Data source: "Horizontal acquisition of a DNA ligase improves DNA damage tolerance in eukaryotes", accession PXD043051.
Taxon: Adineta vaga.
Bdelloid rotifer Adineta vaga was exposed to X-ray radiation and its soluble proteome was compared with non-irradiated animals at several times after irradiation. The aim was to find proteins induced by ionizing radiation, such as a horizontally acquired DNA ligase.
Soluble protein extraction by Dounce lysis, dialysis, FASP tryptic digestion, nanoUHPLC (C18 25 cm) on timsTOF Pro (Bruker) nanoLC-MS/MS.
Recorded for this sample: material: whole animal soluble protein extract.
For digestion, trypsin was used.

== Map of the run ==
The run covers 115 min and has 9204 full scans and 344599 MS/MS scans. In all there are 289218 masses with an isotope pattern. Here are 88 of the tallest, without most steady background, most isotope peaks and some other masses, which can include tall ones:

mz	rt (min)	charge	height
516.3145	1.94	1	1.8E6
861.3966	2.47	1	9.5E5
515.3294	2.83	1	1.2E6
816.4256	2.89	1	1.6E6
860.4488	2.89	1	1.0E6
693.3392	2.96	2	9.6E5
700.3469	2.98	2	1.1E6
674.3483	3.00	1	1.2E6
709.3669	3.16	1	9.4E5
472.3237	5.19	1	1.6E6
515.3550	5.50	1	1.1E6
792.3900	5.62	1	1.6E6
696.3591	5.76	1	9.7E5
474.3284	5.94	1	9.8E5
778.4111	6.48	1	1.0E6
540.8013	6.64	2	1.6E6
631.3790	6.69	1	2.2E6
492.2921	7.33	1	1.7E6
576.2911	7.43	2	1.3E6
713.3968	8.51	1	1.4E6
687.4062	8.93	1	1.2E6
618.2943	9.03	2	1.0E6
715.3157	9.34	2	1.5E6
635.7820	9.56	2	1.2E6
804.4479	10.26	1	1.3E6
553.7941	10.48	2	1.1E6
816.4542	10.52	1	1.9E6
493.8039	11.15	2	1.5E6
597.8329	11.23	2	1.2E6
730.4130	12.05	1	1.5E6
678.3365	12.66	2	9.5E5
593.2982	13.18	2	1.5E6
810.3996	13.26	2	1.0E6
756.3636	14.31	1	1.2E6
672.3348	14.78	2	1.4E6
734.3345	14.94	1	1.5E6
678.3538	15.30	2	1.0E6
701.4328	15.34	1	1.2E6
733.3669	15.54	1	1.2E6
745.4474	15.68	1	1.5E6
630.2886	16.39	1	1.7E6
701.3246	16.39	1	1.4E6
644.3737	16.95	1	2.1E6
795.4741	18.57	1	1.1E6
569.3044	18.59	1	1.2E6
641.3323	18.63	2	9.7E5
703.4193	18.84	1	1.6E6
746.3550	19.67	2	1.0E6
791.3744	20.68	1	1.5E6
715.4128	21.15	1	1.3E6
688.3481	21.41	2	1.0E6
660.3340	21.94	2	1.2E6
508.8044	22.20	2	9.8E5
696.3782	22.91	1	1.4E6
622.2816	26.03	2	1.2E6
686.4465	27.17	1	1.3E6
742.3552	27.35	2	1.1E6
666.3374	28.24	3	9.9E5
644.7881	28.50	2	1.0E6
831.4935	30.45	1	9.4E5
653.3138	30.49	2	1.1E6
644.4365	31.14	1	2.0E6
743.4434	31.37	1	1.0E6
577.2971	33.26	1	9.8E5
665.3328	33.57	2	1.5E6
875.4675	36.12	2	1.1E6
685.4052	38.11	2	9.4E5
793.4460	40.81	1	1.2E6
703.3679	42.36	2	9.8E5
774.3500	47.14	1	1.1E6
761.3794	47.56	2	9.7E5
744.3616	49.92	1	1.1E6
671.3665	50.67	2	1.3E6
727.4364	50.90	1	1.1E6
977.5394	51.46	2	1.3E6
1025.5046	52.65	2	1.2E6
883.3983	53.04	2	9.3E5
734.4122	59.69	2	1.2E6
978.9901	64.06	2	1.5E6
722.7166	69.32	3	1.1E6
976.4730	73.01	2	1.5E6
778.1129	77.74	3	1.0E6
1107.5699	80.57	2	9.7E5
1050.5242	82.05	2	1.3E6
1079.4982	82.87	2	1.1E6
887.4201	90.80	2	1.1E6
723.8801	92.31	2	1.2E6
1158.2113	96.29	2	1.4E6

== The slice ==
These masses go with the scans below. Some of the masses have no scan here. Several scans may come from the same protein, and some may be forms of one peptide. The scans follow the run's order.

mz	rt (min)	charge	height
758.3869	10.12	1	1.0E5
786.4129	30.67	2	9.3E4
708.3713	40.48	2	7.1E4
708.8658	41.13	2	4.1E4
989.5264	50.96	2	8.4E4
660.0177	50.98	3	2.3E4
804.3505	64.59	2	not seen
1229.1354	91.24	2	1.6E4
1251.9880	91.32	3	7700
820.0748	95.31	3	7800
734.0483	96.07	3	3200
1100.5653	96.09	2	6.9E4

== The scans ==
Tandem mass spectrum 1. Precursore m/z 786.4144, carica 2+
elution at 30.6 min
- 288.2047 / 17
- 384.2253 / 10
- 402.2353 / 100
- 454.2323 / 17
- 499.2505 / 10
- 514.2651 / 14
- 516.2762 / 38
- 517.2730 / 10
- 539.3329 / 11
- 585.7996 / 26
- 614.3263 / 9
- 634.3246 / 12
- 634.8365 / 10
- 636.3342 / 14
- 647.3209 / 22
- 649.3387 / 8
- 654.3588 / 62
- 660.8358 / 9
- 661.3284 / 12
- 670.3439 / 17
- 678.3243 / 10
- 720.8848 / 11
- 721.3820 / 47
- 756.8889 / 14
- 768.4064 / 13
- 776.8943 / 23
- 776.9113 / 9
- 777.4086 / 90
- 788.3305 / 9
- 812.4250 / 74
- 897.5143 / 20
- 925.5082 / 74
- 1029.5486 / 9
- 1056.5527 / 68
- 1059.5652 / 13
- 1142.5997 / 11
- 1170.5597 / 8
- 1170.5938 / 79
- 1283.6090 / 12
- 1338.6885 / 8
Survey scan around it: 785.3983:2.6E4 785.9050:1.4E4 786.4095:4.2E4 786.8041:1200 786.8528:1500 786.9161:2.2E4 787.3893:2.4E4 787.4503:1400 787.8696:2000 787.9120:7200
Leading candidate: RPITADSAIMNPASK
Probability: 0.99
Source protein: Clathrin heavy chain (IZO911_LOCUS37828, A0A818KBX3, Adineta steineri)
Interpreted peaks:
402.24	y4
516.28	y5
647.32	y6
539.33	b5
654.36	b6
812.43	b8
925.51	b9
1056.55	b10
1170.59	b11
585.80	b11 2+
634.32	b12 2+
1338.69	b13
384.23	y4-H2O
499.25	y5-NH3
660.84	b13-H2O 2+
661.33	b13-NH3 2+
897.51	a9
1142.60	a11
777.41	parent-H2O 2+

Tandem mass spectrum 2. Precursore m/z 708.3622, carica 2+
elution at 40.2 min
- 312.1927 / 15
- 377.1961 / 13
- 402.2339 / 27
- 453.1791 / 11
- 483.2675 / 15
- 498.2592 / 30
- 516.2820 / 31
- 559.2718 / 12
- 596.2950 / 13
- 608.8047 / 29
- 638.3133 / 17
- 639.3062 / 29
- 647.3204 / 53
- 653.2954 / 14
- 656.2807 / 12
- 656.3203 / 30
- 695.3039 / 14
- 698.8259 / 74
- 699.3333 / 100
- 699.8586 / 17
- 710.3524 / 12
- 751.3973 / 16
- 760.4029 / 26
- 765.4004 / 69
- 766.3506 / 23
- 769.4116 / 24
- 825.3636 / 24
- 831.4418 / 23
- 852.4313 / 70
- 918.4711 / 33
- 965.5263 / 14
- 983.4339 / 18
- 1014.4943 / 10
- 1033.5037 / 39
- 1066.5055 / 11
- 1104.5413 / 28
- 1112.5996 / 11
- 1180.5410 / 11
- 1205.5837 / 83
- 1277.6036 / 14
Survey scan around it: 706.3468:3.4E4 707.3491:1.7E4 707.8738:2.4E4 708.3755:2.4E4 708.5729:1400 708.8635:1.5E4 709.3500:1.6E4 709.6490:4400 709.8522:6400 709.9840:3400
Against scan 1, this peptide measures about 156.10 Da lighter. Shared peaks include scan 1's y4, y5 and y6. Moved by the same mass: scan 1's b6 to 498.26 (b5 here), b8 to 656.32 (b7 here), b9 to 769.41 (b8 here), b11 to 1014.49 (b10 here).
Leading candidate: PITADSAIMNPASK
Probability: 0.99
Source protein: Clathrin heavy chain (IZO911_LOCUS37828, A0A818KBX3, Adineta steineri)
Interpreted peaks:
402.23	y4
516.28	y5
647.32	y6
760.40	y7
831.44	y8
918.47	y9
1033.50	y10
1104.54	y11
1205.58	y12
312.19	b3
498.26	b5
656.32	b7
769.41	b8
1014.49	b10
638.31	b7-H2O
751.40	b8-H2O
699.86	parent-NH3 2+

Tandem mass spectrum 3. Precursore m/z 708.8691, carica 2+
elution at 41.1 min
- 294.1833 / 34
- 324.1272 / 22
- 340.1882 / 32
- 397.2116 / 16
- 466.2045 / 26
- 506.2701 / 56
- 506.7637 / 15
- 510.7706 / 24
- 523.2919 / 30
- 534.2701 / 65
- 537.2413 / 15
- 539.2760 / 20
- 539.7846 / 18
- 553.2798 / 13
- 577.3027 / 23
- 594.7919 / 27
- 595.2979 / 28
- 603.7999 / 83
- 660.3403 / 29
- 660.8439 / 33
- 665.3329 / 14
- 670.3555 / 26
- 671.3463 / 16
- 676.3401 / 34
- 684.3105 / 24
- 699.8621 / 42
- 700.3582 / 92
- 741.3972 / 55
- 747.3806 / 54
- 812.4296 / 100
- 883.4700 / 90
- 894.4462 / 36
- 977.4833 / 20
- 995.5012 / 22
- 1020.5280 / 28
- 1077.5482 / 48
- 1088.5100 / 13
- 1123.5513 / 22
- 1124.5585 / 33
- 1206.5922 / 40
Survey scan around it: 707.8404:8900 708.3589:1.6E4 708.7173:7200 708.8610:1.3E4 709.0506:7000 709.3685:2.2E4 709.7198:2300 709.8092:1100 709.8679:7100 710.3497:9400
Leading candidate: PIEGHAAAFTQFK
Probability: 0.99
Source protein: Clathrin heavy chain (IZO911_LOCUS37828, A0A818KBX3, Adineta steineri)
Interpreted peaks:
294.18	y2
523.29	y4
670.36	y5
741.40	y6
812.43	y7
883.47	y8
1020.53	y9
510.77	y9 2+
1077.55	y10
539.28	y10 2+
1206.59	y11
603.80	y11 2+
660.34	y12 2+
340.19	b3
397.21	b4
534.27	b5
676.34	b7
747.38	b8
894.45	b9
995.50	b10
1123.55	b11
506.27	y4-NH3
594.79	y11-H2O 2+
977.48	b10-H2O
553.28	b11-H2O 2+
699.86	parent-H2O 2+
700.36	parent-NH3 2+
595.30	y11-H2O 2+ isotope
660.84	y12 2+ isotope

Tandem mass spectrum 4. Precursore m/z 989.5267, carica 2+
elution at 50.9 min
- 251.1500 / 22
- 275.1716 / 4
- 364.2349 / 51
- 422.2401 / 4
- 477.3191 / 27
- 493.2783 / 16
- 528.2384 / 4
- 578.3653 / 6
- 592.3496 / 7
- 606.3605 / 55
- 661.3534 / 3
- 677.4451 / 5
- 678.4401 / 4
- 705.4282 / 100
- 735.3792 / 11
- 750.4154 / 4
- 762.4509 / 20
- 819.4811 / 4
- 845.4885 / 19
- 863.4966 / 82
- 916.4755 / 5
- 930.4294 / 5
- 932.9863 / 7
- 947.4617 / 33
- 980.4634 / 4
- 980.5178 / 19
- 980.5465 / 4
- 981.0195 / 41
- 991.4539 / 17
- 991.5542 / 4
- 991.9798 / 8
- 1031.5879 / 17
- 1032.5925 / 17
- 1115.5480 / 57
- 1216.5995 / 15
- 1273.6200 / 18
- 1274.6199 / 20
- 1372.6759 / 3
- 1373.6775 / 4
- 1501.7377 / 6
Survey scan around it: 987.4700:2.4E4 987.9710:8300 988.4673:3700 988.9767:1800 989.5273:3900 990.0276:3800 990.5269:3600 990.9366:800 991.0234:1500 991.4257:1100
Leading candidate: LHIIEVGTPAPDNQAFQK
Probability: 0.65
Other contenders: LHILEVGTPAPDNQAFQK - 0.35
The I/L forms fit the peaks equally well.
Source protein: Clathrin heavy chain (IZO911_LOCUS37828, A0A818KBX3, Adineta steineri)
Interpreted peaks, assuming the first:
275.17	y2
422.24	y3
493.28	y4
735.38	y6
947.46	y8
1115.55	y10
1216.60	y11
1273.62	y12
1372.68	y13
1501.74	y14
932.99	y17 2+
251.15	b2
364.23	b3
477.32	b4
606.36	b5
705.43	b6
762.45	b7
863.50	b8
1031.59	b10
916.48	b17 2+
930.43	y8-NH3
845.49	b8-H2O
578.37	a5
980.52	parent-H2O 2+
981.02	parent-NH3 2+
1032.59	b10 isotope
1274.62	y12 isotope
1373.68	y13 isotope

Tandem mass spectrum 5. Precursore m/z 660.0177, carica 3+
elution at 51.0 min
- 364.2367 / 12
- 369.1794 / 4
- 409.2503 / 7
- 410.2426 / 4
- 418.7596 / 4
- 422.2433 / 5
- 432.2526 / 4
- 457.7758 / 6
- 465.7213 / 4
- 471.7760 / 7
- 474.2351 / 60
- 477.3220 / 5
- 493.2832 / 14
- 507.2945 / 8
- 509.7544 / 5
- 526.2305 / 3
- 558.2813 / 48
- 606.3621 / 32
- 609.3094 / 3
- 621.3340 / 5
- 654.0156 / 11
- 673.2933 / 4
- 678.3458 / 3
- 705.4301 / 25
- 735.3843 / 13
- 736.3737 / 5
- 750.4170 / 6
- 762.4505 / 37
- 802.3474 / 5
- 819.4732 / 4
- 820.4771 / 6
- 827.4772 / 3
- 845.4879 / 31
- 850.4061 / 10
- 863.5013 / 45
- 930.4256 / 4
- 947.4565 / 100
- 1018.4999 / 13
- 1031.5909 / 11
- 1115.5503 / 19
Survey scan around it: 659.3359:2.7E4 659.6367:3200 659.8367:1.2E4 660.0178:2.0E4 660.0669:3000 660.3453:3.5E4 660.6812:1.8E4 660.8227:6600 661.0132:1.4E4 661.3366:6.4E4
Leading candidate: LHIIEVGTPAPDNQAFQK
Probability: 0.65
Other contenders: LHILEVGTPAPDNQAFQK - 0.35
The I/L forms fit the peaks equally well.
Source protein: Clathrin heavy chain (IZO911_LOCUS37828, A0A818KBX3, Adineta steineri)
Interpreted peaks, assuming the first:
422.24	y3
493.28	y4
621.33	y5
735.38	y6
850.41	y7
947.46	y8
474.24	y8 2+
1018.50	y9
509.75	y9 2+
1115.55	y10
558.28	y10 2+
364.24	b3
477.32	b4
606.36	b5
705.43	b6
762.45	b7
863.50	b8
432.25	b8 2+
1031.59	b10
930.43	y8-NH3
465.72	y8-NH3 2+
678.35	y13-NH3 2+
845.49	b8-H2O
471.78	b9-H2O 2+
507.29	b10-H2O 2+
654.02	parent-H2O 3+
526.23	int(PDNQA)
673.29	int(PDNQAF)

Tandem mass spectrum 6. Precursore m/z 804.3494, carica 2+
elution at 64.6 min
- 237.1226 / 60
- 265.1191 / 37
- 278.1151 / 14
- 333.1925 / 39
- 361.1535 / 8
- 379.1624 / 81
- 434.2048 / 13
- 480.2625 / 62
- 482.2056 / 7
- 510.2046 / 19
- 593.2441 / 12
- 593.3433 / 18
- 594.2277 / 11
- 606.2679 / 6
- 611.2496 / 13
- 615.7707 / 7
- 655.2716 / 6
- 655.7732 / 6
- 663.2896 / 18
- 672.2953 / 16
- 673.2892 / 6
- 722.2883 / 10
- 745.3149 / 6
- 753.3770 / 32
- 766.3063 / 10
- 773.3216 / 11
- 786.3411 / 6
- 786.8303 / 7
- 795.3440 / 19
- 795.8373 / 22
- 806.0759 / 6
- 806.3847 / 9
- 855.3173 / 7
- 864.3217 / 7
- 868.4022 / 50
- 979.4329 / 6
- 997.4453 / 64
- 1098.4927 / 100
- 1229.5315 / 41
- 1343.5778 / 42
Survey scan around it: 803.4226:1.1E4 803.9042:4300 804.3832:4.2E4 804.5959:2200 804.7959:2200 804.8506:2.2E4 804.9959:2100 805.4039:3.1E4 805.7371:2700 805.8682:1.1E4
Leading candidate: TYNMTEDC(cam)IFWK
Probability: 0.99
Source protein: Clathrin heavy chain (IZO911_LOCUS37828, A0A818KBX3, Adineta steineri)
Interpreted peaks:
333.19	y2
480.26	y3
593.34	y4
753.38	y5
868.40	y6
997.45	y7
1098.49	y8
1229.53	y9
1343.58	y10
672.30	y10 2+
265.12	b2
379.16	b3
510.20	b4
611.25	b5
855.32	b7
979.43	y7-H2O
606.27	y9-H2O 2+
663.29	y10-H2O 2+
745.31	y11-NH3 2+
361.15	b3-H2O
593.24	b5-H2O
594.23	b5-NH3
722.29	b6-H2O
237.12	a2
482.21	a4
795.34	parent-H2O 2+
795.84	parent-NH3 2+
278.12	int(YN)

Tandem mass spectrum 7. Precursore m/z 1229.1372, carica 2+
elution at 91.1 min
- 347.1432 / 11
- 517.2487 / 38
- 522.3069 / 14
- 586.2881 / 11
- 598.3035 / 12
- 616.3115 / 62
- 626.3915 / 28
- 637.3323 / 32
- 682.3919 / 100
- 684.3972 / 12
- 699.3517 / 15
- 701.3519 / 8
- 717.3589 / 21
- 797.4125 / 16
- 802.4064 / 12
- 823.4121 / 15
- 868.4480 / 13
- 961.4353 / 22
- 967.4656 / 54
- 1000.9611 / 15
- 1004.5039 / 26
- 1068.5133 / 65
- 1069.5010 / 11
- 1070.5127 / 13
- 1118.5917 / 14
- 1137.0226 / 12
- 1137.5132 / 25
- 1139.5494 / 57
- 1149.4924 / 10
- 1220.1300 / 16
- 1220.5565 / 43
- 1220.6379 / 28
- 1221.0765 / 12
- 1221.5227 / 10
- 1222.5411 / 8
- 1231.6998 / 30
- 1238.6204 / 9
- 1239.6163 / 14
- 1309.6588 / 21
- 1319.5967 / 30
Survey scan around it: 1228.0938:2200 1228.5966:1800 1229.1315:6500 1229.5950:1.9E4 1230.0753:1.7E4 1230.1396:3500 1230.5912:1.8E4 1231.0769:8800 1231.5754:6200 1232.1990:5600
Leading candidate: EKVNDTAFVIIIDMADPNNPIK
Probability: 0.60
Source protein: Clathrin heavy chain (IZO911_LOCUS37828, A0A818KBX3, Adineta steineri), if the peptide is right
Interpreted peaks:
682.39	y6
797.41	y7
868.45	y8
586.29	b5
1004.50	b9
1220.13	parent-H2O 2+
1220.64	parent-NH3 2+
Looks chimeric with: VSC(cam)LGVTEDGMAVATGSWDSFLR, charge 2, m/z 1229.57; its peaks: y4 522.31, b6 616.31, y5 637.33, b7 717.36, y6 823.41, b9 961.44, y8 967.47, y9 1068.51, y10 1139.55, b11 1149.49, y11 1238.62, y12 1309.66, b13 1319.60

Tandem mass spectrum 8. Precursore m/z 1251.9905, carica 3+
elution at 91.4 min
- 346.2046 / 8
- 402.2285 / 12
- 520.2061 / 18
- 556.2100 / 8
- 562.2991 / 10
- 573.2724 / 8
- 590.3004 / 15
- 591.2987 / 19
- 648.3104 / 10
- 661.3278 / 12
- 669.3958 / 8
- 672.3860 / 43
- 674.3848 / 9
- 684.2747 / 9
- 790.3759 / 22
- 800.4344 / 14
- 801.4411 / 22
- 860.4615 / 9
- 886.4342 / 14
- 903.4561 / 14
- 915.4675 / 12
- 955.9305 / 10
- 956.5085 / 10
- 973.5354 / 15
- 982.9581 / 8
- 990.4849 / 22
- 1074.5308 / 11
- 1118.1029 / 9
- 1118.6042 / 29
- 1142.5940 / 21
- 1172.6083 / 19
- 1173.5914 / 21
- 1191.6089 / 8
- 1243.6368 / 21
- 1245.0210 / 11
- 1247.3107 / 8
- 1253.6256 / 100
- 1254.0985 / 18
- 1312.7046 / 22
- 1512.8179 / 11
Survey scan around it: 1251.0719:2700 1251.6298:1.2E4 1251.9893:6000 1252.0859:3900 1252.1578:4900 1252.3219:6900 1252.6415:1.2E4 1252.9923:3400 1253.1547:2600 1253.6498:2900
Leading candidate: VNDTAFVIIIDMADPNNPIKRPITADSAIMNPASK as its M+1 isotope
Probability: 0.55
Source protein: Clathrin heavy chain (IZO911_LOCUS37828, A0A818KBX3, Adineta steineri), if the peptide is right
Interpreted peaks:
402.23	y4
1118.10	y21 2+
648.31	b6
860.46	b8
973.54	b9
956.51	b9-NH3
1118.60	y21 2+ isotope

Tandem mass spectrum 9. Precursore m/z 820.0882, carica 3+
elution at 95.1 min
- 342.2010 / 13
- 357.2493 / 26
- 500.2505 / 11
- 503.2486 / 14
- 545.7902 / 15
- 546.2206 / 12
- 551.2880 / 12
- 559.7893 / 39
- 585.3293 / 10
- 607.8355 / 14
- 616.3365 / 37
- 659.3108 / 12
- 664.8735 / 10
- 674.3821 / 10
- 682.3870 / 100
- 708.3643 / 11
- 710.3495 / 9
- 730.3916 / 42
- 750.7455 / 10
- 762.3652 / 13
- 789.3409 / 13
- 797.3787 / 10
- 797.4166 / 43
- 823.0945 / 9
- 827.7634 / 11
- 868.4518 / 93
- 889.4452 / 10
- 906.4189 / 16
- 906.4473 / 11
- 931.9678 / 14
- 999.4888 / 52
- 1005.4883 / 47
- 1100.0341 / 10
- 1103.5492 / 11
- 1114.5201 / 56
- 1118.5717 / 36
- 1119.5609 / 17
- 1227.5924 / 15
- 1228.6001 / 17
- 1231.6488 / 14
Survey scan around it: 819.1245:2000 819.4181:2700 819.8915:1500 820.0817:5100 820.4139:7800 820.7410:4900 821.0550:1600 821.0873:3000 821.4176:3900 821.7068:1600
Leading candidate: EKVN(deam)DTAFVIIIDMADPNNPIK
Probability: 0.85
Source protein: Clathrin heavy chain (IZO911_LOCUS37828, A0A818KBX3, Adineta steineri)
Interpreted peaks:
357.25	y3
585.33	y5
682.39	y6
797.42	y7
868.45	y8
999.49	y9
500.25	y9 2+
1114.52	y10
1227.59	y11
906.42	b8
1005.49	b9
503.25	b9 2+
1118.57	b10
559.79	b10 2+
1231.65	b11
616.34	b11 2+
730.39	b13 2+
1100.03	b20 2+
342.20	int(IID)
1228.60	y11 isotope

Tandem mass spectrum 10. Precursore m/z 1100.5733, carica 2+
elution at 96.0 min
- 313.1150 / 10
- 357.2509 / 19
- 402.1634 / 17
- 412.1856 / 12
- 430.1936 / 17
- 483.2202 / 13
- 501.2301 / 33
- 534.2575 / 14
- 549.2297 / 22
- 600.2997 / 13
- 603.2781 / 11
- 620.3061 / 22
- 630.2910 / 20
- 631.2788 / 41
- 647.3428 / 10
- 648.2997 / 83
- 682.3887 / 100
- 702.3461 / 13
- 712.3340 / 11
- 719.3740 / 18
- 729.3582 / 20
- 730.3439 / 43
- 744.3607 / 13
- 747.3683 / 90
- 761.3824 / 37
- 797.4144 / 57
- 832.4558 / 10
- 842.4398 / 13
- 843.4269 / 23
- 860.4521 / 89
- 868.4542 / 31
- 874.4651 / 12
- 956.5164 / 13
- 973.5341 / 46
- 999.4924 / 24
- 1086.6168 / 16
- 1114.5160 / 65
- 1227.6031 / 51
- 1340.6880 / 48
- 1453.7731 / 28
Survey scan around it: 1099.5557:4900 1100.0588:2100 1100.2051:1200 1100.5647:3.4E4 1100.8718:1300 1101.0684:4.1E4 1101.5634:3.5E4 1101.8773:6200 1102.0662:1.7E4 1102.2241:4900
Relative to scan 9, this peptide measures about 258.11 Da lighter. Recurring here: scan 9's y3, y6, y7, y8, y9, y10 and y11. Moved by the same mass: scan 9's b8 to 648.30 (b6 here), b9 to 747.37 (b7 here), b10 to 860.45 (b8 here), b11 to 973.53 (b9 here).
Leading candidate: VNDTAFVIIIDMADPNNPIK
Probability: 0.99
Source protein: Clathrin heavy chain (IZO911_LOCUS37828, A0A818KBX3, Adineta steineri)
Interpreted peaks:
357.25	y3
682.39	y6
797.41	y7
868.45	y8
999.49	y9
1114.52	y10
1227.60	y11
1340.69	y12
1453.77	y13
430.19	b4
501.23	b5
648.30	b6
747.37	b7
860.45	b8
973.53	b9
1086.62	b10
412.19	b4-H2O
483.22	b5-H2O
630.29	b6-H2O
631.28	b6-NH3
729.36	b7-H2O
730.34	b7-NH3
842.44	b8-H2O
843.43	b8-NH3
956.52	b9-NH3
620.31	a6
719.37	a7
832.46	a8
402.16	int(NDTA)

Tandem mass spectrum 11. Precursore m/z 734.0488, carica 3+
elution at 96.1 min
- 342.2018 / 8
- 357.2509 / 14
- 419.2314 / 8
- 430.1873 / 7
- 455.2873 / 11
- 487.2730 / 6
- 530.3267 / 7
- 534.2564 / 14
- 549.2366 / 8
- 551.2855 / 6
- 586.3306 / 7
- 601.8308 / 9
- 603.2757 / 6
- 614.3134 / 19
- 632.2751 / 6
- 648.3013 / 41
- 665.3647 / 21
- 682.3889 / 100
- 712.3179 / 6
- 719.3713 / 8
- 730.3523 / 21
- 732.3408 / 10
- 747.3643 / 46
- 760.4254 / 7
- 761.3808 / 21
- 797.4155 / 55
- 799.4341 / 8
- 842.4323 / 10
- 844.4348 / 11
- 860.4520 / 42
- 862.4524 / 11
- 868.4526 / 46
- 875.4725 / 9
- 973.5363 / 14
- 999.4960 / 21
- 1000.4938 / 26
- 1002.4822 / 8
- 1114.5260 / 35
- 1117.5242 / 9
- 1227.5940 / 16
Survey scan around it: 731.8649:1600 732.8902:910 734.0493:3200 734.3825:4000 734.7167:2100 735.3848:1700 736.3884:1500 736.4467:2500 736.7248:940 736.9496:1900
The same neutral mass as scan 10, at another charge and at about the same time. Recurring here: scan 10's b9, y3, y6, y7, y8, y9, y10 and y11.
Leading candidate: VNDTAFVIIIDMADPNNPIK
Probability: 0.99
Source protein: Clathrin heavy chain (IZO911_LOCUS37828, A0A818KBX3, Adineta steineri)
Interpreted peaks:
357.25	y3
682.39	y6
797.42	y7
868.45	y8
999.50	y9
1114.53	y10
1227.59	y11
614.31	y11 2+
430.19	b4
648.30	b6
747.36	b7
860.45	b8
973.54	b9
665.36	y6-NH3
730.35	b7-NH3
842.43	b8-H2O
719.37	a7
342.20	int(IID)
419.23	int(TAFV)
455.29	int(IIID)
1000.49	y9 isotope

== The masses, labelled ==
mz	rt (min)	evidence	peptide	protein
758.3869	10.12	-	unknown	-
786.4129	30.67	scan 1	RPITADSAIMNPASK	Clathrin heavy chain (A0A818KBX3)
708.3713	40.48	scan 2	PITADSAIMNPASK	Clathrin heavy chain (A0A818KBX3)
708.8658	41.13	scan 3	PIEGHAAAFTQFK	Clathrin heavy chain (A0A818KBX3)
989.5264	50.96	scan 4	LHIIEVGTPAPDNQAFQK (I or L uncertain)	Clathrin heavy chain (A0A818KBX3)
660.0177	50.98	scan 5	LHIIEVGTPAPDNQAFQK (I or L uncertain)	Clathrin heavy chain (A0A818KBX3)
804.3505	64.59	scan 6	TYNMTEDC(cam)IFWK	Clathrin heavy chain (A0A818KBX3)
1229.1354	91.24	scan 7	EKVNDTAFVIIIDMADPNNPIK (uncertain)	Clathrin heavy chain (A0A818KBX3), if the peptide is right
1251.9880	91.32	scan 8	VNDTAFVIIIDMADPNNPIKRPITADSAIMNPASK as its M+1 isotope (uncertain)	Clathrin heavy chain (A0A818KBX3), if the peptide is right
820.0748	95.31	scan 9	EKVN(deam)DTAFVIIIDMADPNNPIK	Clathrin heavy chain (A0A818KBX3)
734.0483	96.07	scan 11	VNDTAFVIIIDMADPNNPIK	Clathrin heavy chain (A0A818KBX3)
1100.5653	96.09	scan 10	VNDTAFVIIIDMADPNNPIK	Clathrin heavy chain (A0A818KBX3)

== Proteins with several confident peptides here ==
- Scans 1, 2, 3, 4, 5, 6, 9, 10 and 11: 7 peptides of Clathrin heavy chain (IZO911_LOCUS37828, A0A818KBX3, Adineta steineri). These scans cover residues 42-78, 101-112, 193-205 and 228-245 of its 1672 residues. Scans 7 and 8 may belong here too.